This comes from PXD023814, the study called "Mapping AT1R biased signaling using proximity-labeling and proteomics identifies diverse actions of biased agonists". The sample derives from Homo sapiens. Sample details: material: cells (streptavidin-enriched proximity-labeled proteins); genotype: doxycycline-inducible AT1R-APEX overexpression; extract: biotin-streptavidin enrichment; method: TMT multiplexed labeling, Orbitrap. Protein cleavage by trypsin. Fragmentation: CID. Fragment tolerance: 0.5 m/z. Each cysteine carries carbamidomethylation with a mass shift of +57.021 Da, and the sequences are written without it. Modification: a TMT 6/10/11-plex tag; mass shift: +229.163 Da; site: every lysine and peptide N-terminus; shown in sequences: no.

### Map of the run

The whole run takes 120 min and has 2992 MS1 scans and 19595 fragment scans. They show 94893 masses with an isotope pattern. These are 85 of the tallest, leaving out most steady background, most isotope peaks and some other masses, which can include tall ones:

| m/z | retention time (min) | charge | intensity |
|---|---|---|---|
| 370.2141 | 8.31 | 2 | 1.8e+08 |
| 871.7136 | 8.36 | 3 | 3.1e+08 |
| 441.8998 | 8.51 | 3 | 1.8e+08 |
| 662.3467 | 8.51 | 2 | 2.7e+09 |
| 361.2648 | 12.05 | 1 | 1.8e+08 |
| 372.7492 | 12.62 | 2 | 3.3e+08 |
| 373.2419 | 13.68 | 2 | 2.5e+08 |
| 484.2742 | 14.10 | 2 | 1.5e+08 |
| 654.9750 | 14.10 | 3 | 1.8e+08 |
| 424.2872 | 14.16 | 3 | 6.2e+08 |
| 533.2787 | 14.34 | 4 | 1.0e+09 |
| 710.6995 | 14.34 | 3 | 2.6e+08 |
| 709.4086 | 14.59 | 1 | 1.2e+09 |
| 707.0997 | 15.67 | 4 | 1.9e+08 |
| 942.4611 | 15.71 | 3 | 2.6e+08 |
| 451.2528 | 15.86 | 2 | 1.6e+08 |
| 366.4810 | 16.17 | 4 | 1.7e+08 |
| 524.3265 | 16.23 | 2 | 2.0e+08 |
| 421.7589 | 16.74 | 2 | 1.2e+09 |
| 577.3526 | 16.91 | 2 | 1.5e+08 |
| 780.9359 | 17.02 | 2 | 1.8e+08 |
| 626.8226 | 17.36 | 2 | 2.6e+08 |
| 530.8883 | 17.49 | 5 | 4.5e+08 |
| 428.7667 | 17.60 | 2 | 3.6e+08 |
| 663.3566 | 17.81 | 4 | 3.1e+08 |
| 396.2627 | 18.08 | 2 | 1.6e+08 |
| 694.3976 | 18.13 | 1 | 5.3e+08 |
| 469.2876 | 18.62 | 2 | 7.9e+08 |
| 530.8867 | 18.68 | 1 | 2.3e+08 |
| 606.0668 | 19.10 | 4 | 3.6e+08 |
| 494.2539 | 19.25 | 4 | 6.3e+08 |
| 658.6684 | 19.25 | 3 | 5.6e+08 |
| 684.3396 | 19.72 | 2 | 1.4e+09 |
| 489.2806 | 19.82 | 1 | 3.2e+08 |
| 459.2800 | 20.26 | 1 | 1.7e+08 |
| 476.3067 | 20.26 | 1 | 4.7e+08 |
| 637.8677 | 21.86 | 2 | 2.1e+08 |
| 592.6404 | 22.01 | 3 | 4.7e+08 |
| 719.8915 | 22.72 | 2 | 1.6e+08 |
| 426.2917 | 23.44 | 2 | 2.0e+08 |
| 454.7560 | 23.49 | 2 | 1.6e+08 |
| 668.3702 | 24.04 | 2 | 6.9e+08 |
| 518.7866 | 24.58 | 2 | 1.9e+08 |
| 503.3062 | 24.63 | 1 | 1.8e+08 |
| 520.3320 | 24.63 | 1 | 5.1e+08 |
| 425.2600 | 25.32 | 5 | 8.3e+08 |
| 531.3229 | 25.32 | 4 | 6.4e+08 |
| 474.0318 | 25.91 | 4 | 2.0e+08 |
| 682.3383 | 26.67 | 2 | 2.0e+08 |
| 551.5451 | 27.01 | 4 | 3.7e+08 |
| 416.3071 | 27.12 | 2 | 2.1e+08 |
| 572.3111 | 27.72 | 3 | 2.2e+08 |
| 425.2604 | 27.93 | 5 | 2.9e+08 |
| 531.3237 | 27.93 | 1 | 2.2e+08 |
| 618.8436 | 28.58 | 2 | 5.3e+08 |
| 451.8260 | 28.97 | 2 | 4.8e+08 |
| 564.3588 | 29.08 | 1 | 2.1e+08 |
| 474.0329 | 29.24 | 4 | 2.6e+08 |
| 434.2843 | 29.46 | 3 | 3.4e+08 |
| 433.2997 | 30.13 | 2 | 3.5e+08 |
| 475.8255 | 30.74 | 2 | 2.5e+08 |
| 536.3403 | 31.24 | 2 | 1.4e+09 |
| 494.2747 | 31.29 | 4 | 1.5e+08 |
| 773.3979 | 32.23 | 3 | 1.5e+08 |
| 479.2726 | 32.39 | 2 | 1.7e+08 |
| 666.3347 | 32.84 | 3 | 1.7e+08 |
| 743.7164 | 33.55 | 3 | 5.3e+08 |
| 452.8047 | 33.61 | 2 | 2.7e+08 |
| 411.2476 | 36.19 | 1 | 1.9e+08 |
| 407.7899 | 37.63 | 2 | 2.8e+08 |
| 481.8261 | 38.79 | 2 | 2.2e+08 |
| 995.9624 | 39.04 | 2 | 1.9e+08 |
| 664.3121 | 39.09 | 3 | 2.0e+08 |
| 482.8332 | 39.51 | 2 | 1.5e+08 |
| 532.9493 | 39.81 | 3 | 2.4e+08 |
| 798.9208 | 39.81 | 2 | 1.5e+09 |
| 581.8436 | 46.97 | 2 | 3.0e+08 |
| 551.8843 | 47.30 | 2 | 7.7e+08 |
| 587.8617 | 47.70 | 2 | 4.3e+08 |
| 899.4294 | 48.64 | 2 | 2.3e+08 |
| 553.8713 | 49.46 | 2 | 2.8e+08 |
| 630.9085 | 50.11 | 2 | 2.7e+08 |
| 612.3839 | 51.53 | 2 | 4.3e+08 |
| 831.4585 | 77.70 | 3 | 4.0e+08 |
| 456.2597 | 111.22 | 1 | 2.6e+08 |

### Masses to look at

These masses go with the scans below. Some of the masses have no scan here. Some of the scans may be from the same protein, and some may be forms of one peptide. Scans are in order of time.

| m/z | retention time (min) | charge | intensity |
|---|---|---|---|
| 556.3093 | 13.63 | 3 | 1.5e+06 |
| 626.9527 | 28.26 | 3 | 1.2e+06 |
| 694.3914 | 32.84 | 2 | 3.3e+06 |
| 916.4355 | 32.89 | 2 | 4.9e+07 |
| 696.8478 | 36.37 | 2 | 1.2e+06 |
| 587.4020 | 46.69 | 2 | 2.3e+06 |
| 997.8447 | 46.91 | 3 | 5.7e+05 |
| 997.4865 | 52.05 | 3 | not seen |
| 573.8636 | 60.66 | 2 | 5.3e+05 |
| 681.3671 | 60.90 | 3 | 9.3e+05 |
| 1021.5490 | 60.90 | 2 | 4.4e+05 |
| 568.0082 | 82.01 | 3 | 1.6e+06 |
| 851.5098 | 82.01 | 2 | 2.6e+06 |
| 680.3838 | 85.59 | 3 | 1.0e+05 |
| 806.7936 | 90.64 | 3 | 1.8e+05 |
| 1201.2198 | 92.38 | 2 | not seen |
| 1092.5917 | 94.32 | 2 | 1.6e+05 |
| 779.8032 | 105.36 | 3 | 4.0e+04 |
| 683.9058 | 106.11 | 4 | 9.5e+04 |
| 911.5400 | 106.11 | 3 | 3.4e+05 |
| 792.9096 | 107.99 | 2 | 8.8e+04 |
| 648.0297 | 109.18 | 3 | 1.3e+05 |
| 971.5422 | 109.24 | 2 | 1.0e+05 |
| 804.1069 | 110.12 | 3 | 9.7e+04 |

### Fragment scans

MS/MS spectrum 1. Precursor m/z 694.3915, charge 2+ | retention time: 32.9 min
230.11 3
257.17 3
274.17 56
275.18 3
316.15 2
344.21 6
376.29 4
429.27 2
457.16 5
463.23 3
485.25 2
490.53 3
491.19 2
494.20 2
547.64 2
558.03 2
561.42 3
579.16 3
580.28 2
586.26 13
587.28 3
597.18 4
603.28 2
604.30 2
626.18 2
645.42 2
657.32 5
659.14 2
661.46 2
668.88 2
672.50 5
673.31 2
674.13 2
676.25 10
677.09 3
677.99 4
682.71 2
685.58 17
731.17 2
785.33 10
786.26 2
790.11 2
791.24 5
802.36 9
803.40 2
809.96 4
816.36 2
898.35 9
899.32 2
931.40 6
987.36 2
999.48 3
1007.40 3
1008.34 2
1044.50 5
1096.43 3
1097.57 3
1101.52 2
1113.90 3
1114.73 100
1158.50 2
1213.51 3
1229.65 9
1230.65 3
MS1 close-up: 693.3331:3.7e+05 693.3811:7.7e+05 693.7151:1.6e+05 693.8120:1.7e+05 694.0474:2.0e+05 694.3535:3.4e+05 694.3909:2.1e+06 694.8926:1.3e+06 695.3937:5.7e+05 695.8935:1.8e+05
Ions assigned: [(274.17, "y2"), (603.28, "y5"), (802.36, "y7"), (931.40, "y8"), (1044.50, "y9"), (344.21, "b1"), (586.26, "b3"), (657.32, "b4"), (785.33, "b5"), (898.35, "b6"), (999.48, "b7"), (1114.73, "b8"), (1213.51, "b9"), (257.17, "y2-17"), (1096.43, "b8-18"), (1097.57, "b8-17"), (316.15, "a1"), (429.27, "a2"), (685.58, "prec-18^2"), (587.28, "b3 isotope"), (786.26, "b5 isotope"), (803.40, "y7 isotope"), (899.32, "b6 isotope")]
Shortlist:
1. NLEAQITDVR [confident, 99%]

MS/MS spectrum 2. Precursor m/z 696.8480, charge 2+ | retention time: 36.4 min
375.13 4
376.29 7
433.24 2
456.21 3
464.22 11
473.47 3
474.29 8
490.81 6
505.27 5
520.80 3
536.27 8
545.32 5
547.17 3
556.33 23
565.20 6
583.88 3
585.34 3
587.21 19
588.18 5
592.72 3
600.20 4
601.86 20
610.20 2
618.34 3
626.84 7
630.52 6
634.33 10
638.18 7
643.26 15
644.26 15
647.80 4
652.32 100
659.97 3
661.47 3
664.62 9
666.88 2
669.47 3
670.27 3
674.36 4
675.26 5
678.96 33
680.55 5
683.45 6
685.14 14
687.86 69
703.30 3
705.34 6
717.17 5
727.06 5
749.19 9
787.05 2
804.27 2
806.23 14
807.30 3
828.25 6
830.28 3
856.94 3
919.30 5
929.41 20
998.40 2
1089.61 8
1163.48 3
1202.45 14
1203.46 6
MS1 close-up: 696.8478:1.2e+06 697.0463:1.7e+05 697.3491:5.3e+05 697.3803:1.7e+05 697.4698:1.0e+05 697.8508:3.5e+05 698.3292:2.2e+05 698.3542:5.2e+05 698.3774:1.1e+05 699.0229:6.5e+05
Ions assigned: [(464.22, "y4"), (565.20, "y5"), (652.32, "y6"), (749.19, "y7"), (806.23, "y8"), (919.30, "y9"), (474.29, "b2"), (587.21, "b3"), (828.25, "b6"), (929.41, "b7"), (1089.61, "b8"), (1202.45, "b9"), (547.17, "y5-18"), (634.33, "y6-18"), (456.21, "b2-18"), (687.86, "prec-18^2"), (588.18, "b3 isotope"), (807.30, "y8 isotope"), (1203.46, "b9 isotope")]
Shortlist:
1. DELGPSTCLTA [confident, 99%]

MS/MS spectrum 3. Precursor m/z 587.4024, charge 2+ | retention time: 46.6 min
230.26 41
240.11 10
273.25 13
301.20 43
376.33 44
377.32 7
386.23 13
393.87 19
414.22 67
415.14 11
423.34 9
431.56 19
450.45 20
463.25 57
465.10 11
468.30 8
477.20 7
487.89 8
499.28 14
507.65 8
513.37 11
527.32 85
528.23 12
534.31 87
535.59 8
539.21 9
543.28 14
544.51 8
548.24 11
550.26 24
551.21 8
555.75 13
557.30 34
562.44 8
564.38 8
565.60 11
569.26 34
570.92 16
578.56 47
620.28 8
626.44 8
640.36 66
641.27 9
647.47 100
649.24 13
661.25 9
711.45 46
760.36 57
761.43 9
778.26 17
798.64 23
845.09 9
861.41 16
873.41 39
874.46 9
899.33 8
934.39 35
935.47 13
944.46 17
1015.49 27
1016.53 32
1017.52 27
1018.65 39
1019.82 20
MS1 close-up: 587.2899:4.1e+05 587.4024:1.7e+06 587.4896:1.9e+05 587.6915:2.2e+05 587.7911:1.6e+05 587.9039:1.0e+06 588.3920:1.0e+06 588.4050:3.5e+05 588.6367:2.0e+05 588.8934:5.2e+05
Ions assigned: [(376.33, "y1"), (463.25, "y2"), (534.31, "y3"), (647.47, "y4"), (760.36, "y5"), (873.41, "y6"), (301.20, "b1"), (414.22, "b2"), (527.32, "b3"), (640.36, "b4"), (711.45, "b5"), (273.25, "a1"), (386.23, "a2"), (499.28, "a3"), (578.56, "prec-18^2"), (377.32, "y1 isotope"), (415.14, "b2 isotope"), (528.23, "b3 isotope"), (641.27, "b4 isotope"), (761.43, "y5 isotope"), (874.46, "y6 isotope")]
Shortlist:
1. AILLASK [possible, 50%]
2. ALLLASK [possible, 50%]
I/L variants: identical fragment masses.

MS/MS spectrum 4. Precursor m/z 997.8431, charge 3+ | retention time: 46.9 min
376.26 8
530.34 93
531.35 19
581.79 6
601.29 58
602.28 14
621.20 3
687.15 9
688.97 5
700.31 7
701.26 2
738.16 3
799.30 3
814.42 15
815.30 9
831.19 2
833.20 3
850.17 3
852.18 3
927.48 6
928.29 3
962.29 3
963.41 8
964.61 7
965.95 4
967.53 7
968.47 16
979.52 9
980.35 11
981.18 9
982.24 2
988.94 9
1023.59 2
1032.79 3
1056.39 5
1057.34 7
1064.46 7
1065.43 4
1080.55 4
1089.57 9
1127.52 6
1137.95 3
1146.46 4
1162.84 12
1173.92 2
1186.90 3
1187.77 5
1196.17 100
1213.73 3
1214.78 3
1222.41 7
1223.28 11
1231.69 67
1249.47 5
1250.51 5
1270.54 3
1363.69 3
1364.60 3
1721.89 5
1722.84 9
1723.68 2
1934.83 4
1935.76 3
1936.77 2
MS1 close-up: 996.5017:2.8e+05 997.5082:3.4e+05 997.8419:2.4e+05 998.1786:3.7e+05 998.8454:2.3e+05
Ions assigned: [(376.26, "y1"), (530.34, "y3"), (601.29, "y4"), (700.31, "y5"), (814.42, "y6"), (963.41, "b6"), (1064.46, "b7"), (1249.47, "b9"), (1363.69, "b10"), (968.47, "b16^2"), (1089.57, "b18^2"), (1146.46, "b19^2"), (1196.17, "b20^2"), (1231.69, "b21^2"), (1080.55, "b18-18^2"), (531.35, "y3 isotope"), (602.28, "y4 isotope"), (701.26, "y5 isotope"), (815.30, "y6 isotope"), (1065.43, "b7 isotope"), (1364.60, "b10 isotope")]
Shortlist:
1. EEM[+15.9949]SQLTGQNSGDVN[+0.9840]VEINVAPGK [possible, 55%]
2. EEM[+15.9949]SQLTGQN[+0.9840]SGDVNVEINVAPGK [unlikely, 25%]
3. EEM[+15.9949]SQLTGQ[+0.9840]NSGDVNVEINVAPGK [unlikely, 15%]
Positional isomers that this scan does not fully resolve.

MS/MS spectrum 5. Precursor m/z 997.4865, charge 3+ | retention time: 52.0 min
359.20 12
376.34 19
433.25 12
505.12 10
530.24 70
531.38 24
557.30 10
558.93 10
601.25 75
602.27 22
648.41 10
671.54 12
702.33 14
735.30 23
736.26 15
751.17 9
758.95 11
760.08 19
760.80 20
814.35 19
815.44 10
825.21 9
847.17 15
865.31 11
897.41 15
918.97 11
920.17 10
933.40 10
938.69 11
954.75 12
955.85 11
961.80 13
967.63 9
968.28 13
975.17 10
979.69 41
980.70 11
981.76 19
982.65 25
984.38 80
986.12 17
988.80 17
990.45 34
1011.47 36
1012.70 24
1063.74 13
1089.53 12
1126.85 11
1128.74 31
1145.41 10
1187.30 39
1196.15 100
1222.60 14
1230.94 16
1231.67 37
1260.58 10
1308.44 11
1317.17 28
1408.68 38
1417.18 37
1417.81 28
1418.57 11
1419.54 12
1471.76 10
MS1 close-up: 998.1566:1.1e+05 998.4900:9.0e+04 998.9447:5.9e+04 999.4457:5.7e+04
Ions assigned: [(376.34, "y1"), (433.25, "y2"), (648.41, "y5"), (735.30, "y6"), (1011.47, "y8"), (760.80, "y13^2"), (825.21, "y14^2"), (1145.41, "y19^2"), (359.20, "b1"), (601.25, "b3"), (702.33, "b4"), (865.31, "b5"), (558.93, "b7^2"), (1471.76, "b10"), (933.40, "b14^2"), (990.45, "b15^2"), (1128.74, "b17^2"), (984.38, "b6-18"), (1063.74, "y18^2 or b16^2"), (1260.58, "y10-17 or y21^2"), (602.27, "b3 isotope")]
Shortlist:
1. EIETYHNLLEGGQEDFESSGAGK with a sodium ion in place of a proton (+21.982 Da); the site is not settled [probable, 90%]

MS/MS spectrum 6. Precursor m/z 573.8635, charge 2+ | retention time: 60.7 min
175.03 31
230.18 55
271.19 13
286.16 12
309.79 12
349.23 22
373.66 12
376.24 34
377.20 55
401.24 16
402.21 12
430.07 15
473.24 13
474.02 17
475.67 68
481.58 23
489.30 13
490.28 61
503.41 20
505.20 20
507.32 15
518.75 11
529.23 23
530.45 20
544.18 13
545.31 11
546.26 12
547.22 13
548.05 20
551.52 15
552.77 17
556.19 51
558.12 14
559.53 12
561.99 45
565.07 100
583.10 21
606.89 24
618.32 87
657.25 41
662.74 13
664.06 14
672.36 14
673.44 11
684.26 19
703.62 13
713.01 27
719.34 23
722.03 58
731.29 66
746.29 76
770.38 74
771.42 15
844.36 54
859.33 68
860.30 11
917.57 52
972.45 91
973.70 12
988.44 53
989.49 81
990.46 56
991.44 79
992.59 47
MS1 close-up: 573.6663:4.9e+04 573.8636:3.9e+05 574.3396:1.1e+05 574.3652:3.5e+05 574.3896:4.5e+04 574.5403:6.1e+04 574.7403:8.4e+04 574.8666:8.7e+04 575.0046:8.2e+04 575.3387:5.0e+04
Ions assigned: [(175.03, "y1"), (401.24, "y3"), (529.23, "y4"), (657.25, "y5"), (770.38, "y6"), (377.20, "b1"), (490.28, "b2"), (618.32, "b3"), (746.29, "b4"), (859.33, "b5"), (972.45, "b6"), (349.23, "a1"), (565.07, "prec-18^2"), (771.42, "y6 isotope"), (860.30, "b5 isotope")]
Shortlist:
1. FIQQLLR [likely, 65%]
2. FLQILQR [unlikely, 15%]
3. FLQQLIR [unlikely, 5%]
4. FLQQLLR [unlikely, 5%]

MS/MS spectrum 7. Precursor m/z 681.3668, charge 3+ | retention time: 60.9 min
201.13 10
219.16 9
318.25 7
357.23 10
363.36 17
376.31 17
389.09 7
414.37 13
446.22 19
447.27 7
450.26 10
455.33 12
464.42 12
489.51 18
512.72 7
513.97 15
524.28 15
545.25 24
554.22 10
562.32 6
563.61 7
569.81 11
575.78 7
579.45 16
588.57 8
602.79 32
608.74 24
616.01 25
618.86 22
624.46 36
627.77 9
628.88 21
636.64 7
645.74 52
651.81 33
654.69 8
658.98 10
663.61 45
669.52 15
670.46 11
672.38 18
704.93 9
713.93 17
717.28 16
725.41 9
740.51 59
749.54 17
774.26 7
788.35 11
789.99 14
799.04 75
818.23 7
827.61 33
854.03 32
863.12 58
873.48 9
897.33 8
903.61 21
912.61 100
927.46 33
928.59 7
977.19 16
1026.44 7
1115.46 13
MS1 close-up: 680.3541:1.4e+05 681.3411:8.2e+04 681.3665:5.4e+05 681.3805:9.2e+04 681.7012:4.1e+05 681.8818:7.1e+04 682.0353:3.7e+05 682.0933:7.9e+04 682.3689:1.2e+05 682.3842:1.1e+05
Ions assigned: [(219.16, "y2"), (318.25, "y3"), (389.09, "y4"), (446.22, "y5"), (545.25, "y6"), (717.28, "y8"), (788.35, "y9"), (1115.46, "y12"), (414.37, "b2"), (624.46, "b4"), (725.41, "b5"), (363.36, "b5^2"), (927.46, "b7"), (464.42, "b7^2"), (512.72, "b8^2"), (563.61, "b9^2"), (627.77, "b10^2"), (663.61, "b11^2"), (713.93, "b12^2"), (749.54, "b13^2"), (799.04, "b14^2"), (827.61, "b15^2"), (863.12, "b16^2"), (912.61, "b17^2"), (977.19, "b18^2"), (618.86, "b10-18^2"), (704.93, "b12-18^2"), (740.51, "b13-18^2"), (789.99, "b14-18^2"), (854.03, "b16-18^2"), (903.61, "b17-18^2"), (447.27, "y5 isotope"), (928.59, "b7 isotope")]
Shortlist:
1. LAPITSDPTEATAVGAVEA [probable, 90%]

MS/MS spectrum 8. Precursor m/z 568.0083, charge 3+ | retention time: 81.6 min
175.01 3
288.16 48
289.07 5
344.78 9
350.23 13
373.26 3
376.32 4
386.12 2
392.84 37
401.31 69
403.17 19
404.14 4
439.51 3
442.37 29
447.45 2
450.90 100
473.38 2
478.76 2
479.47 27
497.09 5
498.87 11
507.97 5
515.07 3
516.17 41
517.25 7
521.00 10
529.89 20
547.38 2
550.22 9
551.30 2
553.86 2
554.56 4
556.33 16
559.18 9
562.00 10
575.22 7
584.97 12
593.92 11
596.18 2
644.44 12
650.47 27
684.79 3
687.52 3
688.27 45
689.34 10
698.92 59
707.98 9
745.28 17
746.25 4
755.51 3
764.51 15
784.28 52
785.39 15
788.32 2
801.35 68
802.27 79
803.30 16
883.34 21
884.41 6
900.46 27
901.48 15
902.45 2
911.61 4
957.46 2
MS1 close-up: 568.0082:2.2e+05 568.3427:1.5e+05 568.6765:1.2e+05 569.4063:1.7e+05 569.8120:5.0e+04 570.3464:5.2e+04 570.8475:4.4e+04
Ions assigned: [(175.01, "y1"), (288.16, "y2"), (403.17, "y3"), (516.17, "y4"), (745.28, "y6"), (373.26, "y6^2"), (802.27, "y7"), (575.22, "b3"), (688.27, "b4"), (344.78, "b4^2"), (801.35, "b5"), (900.46, "b6"), (450.90, "b6^2"), (957.46, "b7"), (479.47, "b7^2"), (529.89, "b8^2"), (593.92, "b9^2"), (650.47, "b10^2"), (707.98, "b11^2"), (764.51, "b12^2"), (386.12, "y3-17"), (883.34, "y8-18"), (498.87, "y9-18^2"), (584.97, "b9-18^2"), (698.92, "b11-18^2"), (401.31, "b5^2 or y7^2"), (562.00, "prec-18^3"), (404.14, "y3 isotope"), (517.25, "y4 isotope"), (689.34, "b4 isotope"), (746.25, "y6 isotope"), (803.30, "y7 isotope"), (884.41, "y8-18 isotope")]
Shortlist:
1. TPFLLVGTQIDLR [confident, 99%]

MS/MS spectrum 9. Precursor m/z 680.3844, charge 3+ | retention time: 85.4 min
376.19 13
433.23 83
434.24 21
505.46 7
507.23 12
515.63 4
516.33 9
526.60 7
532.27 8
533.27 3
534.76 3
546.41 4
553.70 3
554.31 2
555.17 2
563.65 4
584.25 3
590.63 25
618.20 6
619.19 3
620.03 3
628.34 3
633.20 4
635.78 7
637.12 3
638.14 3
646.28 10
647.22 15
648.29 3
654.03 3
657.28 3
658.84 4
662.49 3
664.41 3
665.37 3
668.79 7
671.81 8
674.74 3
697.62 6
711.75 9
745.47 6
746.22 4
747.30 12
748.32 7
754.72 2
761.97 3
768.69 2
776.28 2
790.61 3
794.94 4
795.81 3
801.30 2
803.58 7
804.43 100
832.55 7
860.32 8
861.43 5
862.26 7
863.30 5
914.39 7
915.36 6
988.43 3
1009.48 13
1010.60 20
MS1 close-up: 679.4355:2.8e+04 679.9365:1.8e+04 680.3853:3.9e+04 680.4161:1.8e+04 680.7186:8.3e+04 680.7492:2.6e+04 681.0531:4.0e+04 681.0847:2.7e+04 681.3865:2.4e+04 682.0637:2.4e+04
Ions assigned: [(376.19, "y1"), (433.23, "y2"), (532.27, "y3"), (646.28, "y4"), (584.25, "b3"), (1009.48, "b6"), (628.34, "y4-18"), (507.23, "y7-17^2 or y7-18^2"), (647.22, "y9^2 or b8^2"), (747.30, "y5 or b4"), (434.24, "y2 isotope"), (533.27, "y3 isotope")]
Shortlist:
1. QLLYDFPWTNVGK [confident, 99%]

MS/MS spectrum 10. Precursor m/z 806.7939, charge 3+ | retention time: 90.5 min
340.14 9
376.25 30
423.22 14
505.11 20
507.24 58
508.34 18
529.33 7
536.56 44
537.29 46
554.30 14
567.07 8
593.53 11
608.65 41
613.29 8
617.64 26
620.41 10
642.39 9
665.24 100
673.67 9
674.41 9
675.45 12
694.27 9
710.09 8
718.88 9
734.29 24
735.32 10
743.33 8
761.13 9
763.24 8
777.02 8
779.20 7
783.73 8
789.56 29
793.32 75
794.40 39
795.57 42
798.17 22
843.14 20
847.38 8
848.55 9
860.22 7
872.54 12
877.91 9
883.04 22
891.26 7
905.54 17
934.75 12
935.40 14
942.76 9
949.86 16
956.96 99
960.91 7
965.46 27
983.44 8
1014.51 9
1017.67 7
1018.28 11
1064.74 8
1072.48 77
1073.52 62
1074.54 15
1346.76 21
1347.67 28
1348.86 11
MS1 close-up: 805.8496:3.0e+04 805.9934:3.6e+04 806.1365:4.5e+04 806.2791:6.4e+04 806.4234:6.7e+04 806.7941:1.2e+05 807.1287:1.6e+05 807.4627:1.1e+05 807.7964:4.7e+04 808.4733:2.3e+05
Ions assigned: [(376.25, "y1"), (507.24, "y2"), (620.41, "y3"), (734.29, "y4"), (847.38, "y5"), (1072.48, "y7"), (537.29, "y7^2"), (593.53, "y8^2"), (694.27, "b4"), (793.32, "b5"), (617.64, "b9^2"), (1346.76, "b10"), (673.67, "b10^2"), (843.14, "b13^2"), (956.96, "b15^2"), (567.07, "b8^2 or a3"), (508.34, "y2 isotope"), (735.32, "y4 isotope"), (794.40, "b5 isotope"), (1073.52, "y7 isotope")]
Shortlist:
1. MSFVVPNQTLPQLNIMK [confident, 99%]

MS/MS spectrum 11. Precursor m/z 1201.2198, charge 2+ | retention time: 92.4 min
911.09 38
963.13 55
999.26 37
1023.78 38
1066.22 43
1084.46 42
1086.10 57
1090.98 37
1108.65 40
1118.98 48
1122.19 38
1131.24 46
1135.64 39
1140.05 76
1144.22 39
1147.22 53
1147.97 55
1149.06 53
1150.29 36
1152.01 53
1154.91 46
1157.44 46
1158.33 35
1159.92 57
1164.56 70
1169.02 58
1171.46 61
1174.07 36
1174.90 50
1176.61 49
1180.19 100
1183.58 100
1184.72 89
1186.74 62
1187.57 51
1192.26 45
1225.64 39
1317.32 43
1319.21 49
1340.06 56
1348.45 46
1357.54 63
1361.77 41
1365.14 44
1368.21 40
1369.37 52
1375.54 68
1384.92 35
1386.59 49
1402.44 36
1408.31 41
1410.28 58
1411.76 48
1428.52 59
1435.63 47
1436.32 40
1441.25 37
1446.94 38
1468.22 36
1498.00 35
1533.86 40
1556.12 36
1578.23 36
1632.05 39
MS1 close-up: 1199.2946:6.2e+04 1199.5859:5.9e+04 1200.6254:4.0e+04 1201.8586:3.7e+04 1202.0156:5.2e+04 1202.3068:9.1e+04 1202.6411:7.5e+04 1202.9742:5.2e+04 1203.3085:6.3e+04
Ions assigned: none made
Shortlist: not identified

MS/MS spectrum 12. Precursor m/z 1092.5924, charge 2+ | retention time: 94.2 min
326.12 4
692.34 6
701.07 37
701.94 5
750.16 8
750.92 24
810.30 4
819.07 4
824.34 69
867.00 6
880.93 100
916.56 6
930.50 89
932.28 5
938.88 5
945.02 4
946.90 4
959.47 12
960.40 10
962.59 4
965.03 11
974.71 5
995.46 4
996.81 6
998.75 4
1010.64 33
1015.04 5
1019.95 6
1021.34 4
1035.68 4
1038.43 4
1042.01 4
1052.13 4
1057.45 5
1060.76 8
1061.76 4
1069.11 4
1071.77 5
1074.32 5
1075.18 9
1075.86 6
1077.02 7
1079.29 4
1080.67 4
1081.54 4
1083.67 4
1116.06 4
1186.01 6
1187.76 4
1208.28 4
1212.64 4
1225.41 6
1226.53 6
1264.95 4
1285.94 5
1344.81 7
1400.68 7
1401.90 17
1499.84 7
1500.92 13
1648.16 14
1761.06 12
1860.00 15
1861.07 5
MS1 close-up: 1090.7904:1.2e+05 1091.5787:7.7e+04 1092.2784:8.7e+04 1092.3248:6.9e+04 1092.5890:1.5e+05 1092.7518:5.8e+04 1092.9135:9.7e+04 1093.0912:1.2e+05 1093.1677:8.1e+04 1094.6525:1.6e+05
Ions assigned: [(326.12, "y2"), (1225.41, "y10"), (959.47, "b6"), (1400.68, "b10"), (701.07, "b10^2"), (1499.84, "b11"), (750.92, "b11^2"), (824.34, "b12^2"), (880.93, "b13^2"), (930.50, "b14^2"), (692.34, "b4-17"), (1038.43, "b7-18"), (1083.67, "prec-18^2")]
Shortlist:
1. LRPLSYPQTDVFLVCF [possible, 40%]
2. something else [possible, 60%]

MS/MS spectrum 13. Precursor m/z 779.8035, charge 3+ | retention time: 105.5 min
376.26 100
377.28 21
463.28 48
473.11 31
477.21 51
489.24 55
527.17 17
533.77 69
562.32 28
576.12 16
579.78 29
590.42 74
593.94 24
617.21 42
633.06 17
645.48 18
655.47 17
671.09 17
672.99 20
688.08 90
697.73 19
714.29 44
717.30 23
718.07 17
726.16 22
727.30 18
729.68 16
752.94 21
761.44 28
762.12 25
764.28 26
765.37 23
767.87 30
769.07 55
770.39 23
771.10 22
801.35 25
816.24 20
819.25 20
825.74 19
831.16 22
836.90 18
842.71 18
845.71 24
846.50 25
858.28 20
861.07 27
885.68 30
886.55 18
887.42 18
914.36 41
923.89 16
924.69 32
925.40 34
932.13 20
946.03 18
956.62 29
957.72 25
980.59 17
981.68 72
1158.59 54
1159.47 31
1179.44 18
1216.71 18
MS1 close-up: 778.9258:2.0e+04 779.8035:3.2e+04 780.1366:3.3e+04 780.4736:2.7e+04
Ions assigned: [(376.26, "y1"), (489.24, "y2"), (617.21, "y3"), (688.08, "y4"), (801.35, "y5"), (1158.59, "y8"), (579.78, "y8^2"), (761.44, "y11^2"), (473.11, "b2"), (816.24, "b5"), (477.21, "b6^2"), (533.77, "b7^2"), (1179.44, "b8"), (590.42, "b8^2"), (769.07, "b11^2"), (861.07, "b13^2"), (981.68, "b15^2"), (825.74, "b12^2 or y12^2"), (377.28, "y1 isotope"), (1159.47, "y8 isotope")]
Shortlist:
1. ENTIEHLLPLFLAQLK [confident, 99%]

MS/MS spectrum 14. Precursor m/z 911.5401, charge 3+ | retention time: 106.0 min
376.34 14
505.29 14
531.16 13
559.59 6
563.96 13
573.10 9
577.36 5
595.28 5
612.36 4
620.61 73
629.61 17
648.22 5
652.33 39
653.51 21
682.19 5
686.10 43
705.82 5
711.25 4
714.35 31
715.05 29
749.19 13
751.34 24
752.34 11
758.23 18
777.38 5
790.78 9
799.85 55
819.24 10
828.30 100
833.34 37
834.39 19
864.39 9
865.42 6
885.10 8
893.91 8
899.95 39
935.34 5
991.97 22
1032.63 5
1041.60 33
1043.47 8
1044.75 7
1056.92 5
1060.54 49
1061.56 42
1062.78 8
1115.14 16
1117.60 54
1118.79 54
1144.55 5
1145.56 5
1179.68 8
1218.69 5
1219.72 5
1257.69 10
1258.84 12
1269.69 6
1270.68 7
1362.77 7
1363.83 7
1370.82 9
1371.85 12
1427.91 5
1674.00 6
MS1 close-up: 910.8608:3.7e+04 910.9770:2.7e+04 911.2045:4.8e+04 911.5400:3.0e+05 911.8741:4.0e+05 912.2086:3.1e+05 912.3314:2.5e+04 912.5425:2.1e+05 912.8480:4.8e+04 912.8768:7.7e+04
Ions assigned: [(505.29, "y2"), (652.33, "y3"), (751.34, "y4"), (864.39, "y5"), (1060.54, "y7"), (1117.60, "y8"), (1218.69, "y9"), (1362.77, "y11"), (577.36, "b3"), (648.22, "b4"), (833.34, "b6"), (1144.55, "b9"), (1257.69, "b10"), (1370.82, "b11"), (686.10, "b11^2"), (1427.91, "b12"), (714.35, "b12^2"), (758.23, "b13^2"), (991.97, "b18^2"), (1041.60, "b19^2"), (1115.14, "b20^2"), (376.34, "y1 or y4^2"), (653.51, "y3 isotope"), (752.34, "y4 isotope"), (834.39, "b6 isotope"), (865.42, "y5 isotope"), (1061.56, "y7 isotope"), (1145.56, "b9 isotope"), (1363.83, "y11 isotope")]
Shortlist:
1. SLFAGQPLTILGSTGPVLVFEK [confident, 99%]

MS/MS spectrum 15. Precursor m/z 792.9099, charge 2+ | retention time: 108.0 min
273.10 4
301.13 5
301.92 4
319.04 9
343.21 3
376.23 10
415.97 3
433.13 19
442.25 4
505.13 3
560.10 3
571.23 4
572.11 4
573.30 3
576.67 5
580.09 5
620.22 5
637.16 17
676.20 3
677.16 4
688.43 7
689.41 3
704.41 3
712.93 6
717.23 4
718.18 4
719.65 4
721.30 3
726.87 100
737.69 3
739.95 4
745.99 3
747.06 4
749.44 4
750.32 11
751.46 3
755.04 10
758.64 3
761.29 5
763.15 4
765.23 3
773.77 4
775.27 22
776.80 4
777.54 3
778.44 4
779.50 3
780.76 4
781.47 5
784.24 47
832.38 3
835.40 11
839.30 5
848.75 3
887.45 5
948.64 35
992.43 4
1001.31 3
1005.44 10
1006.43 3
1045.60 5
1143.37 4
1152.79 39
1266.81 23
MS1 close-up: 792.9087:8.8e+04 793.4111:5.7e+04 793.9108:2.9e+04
Ions assigned: [(319.04, "y2"), (433.13, "y3"), (580.09, "y4"), (637.16, "y5"), (750.32, "y6"), (1143.37, "y9"), (343.21, "b1"), (442.25, "b2"), (688.43, "b4"), (835.40, "b5"), (948.64, "b6"), (1005.44, "b7"), (1152.79, "b8"), (1266.81, "b9"), (301.13, "y2-18"), (620.22, "y5-17"), (784.24, "prec-18^2"), (689.41, "b4 isotope"), (751.46, "y6 isotope"), (1006.43, "b7 isotope")]
Shortlist:
1. IVMDFLGFNWN [confident, 99%]

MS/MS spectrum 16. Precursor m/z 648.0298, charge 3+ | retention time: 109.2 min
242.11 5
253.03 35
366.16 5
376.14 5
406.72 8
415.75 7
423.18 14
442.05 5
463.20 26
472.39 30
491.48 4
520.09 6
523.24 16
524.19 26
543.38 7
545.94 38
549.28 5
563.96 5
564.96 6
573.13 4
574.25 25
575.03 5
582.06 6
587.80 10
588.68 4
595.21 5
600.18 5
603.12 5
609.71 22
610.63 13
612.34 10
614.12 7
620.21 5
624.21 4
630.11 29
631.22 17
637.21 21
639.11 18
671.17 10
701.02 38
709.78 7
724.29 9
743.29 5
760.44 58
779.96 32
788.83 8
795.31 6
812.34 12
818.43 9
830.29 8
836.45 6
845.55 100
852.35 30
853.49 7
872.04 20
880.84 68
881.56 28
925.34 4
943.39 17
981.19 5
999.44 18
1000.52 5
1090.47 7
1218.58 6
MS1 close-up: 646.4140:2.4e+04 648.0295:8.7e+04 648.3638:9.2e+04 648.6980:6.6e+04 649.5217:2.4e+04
Ions assigned: [(253.03, "y2"), (366.16, "y3"), (423.18, "y4"), (524.19, "y5"), (637.21, "y6"), (724.29, "y7"), (795.31, "y8"), (852.35, "y9"), (999.44, "y10"), (743.29, "b5"), (830.29, "b6"), (943.39, "b7"), (472.39, "b7^2"), (1090.47, "b8"), (545.94, "b8^2"), (574.25, "b9^2"), (1218.58, "b10"), (609.71, "b10^2"), (709.78, "b12^2"), (760.44, "b13^2"), (788.83, "b14^2"), (845.55, "b15^2"), (880.84, "b16^2"), (812.34, "b6-18"), (701.02, "b12-18^2"), (779.96, "b14-18^2"), (836.45, "b15-18^2"), (872.04, "b16-18^2"), (853.49, "y9 isotope"), (1000.52, "y10 isotope")]
Shortlist:
1. ISAIESLFGASLTGIAY [confident, 99%]

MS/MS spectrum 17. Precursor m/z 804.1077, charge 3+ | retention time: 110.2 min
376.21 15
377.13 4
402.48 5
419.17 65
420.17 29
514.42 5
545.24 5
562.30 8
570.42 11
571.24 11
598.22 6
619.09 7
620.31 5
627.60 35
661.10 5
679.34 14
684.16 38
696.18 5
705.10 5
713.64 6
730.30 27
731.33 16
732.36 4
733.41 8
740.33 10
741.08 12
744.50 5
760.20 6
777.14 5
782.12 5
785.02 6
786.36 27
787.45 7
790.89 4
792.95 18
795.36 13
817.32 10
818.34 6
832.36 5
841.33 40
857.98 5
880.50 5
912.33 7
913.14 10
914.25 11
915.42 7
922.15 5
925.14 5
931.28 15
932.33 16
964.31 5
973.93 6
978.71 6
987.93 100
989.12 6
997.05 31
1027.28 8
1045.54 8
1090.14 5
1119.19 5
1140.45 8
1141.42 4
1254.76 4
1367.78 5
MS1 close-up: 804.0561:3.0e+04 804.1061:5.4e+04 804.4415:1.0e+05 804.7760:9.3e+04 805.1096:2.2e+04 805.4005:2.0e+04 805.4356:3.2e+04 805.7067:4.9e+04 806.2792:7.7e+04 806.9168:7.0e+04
Ions assigned: [(419.17, "y3"), (730.30, "y6"), (817.32, "y7"), (376.21, "b4^2"), (1027.28, "b6"), (1140.45, "b7"), (684.16, "b9^2"), (740.33, "b10^2"), (841.33, "b12^2"), (570.42, "y10-18^2"), (987.93, "b15-18^2"), (731.33, "y6 isotope"), (818.34, "y7 isotope"), (1141.42, "b7 isotope")]
Shortlist:
1. MFENEFLLLLNSPTIPFR [probable, 90%]

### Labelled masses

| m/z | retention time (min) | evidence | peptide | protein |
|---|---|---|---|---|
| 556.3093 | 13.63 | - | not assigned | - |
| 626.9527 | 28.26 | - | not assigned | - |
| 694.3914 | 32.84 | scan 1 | NLEAQITDVR | KRT9 (or a close relative), a contaminant |
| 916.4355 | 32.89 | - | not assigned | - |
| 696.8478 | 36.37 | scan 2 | DELGPSTCLTA | CYSTM1 |
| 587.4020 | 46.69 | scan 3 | AILLASK (I or L uncertain) | SEC16A (or a close relative) |
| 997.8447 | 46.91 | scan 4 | EEM[+15.9949]SQLTGQNSGDVN[+0.9840]VEINVAPGK (site uncertain) | KRT9 (or a close relative), a contaminant |
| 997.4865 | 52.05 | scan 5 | EIETYHNLLEGGQEDFESSGAGK, carrying a sodium ion in place of a proton (+21.982 Da) at an undetermined site | KRT9 (or a close relative), a contaminant |
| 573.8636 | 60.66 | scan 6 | FIQQLLR (uncertain) | ACTR3 (or a close relative), if the peptide is right |
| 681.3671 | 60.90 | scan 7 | LAPITSDPTEATAVGAVEA | PKM |
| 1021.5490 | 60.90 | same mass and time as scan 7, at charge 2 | LAPITSDPTEATAVGAVEA | PKM |
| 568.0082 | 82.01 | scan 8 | TPFLLVGTQIDLR | CDC42 |
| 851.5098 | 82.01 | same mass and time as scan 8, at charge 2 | TPFLLVGTQIDLR | CDC42 |
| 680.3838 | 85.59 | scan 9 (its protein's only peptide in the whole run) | QLLYDFPWTNVGK | FRMD6 (rests on one peptide) |
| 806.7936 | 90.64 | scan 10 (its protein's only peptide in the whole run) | MSFVVPNQTLPQLNIMK | OCRL (rests on one peptide) |
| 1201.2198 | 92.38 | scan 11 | not assigned | - |
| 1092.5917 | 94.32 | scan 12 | LRPLSYPQTDVFLVCF (only a guess) | CDC42, if the peptide is right |
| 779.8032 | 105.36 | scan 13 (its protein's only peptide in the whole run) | ENTIEHLLPLFLAQLK | PPP2R1B (rests on one peptide) |
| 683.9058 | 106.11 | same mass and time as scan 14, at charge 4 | SLFAGQPLTILGSTGPVLVFEK | SLC4A7 |
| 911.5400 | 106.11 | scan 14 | SLFAGQPLTILGSTGPVLVFEK | SLC4A7 |
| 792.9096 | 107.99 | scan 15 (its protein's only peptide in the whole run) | IVMDFLGFNWN | HIF1AN (rests on one peptide) |
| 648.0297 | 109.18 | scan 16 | ISAIESLFGASLTGIAY | SLC4A7 |
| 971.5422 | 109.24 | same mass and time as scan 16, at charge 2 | ISAIESLFGASLTGIAY | SLC4A7 |
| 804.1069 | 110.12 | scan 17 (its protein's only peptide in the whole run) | MFENEFLLLLNSPTIPFR | ABR (rests on one peptide) |

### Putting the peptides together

- Scans 1, 4 and 5: 3 peptides of Keratin, type I cytoskeletal 9 (KRT9, P35527), a common contaminant. These scans cover residues 294-317, 418-427 and 450-472 of its 623 residues.
- Scans 14 and 16: 2 peptides of Sodium bicarbonate cotransporter 3 (SLC4A7, Q9Y6M7). These scans cover residues 638-676 of its 1214 residues.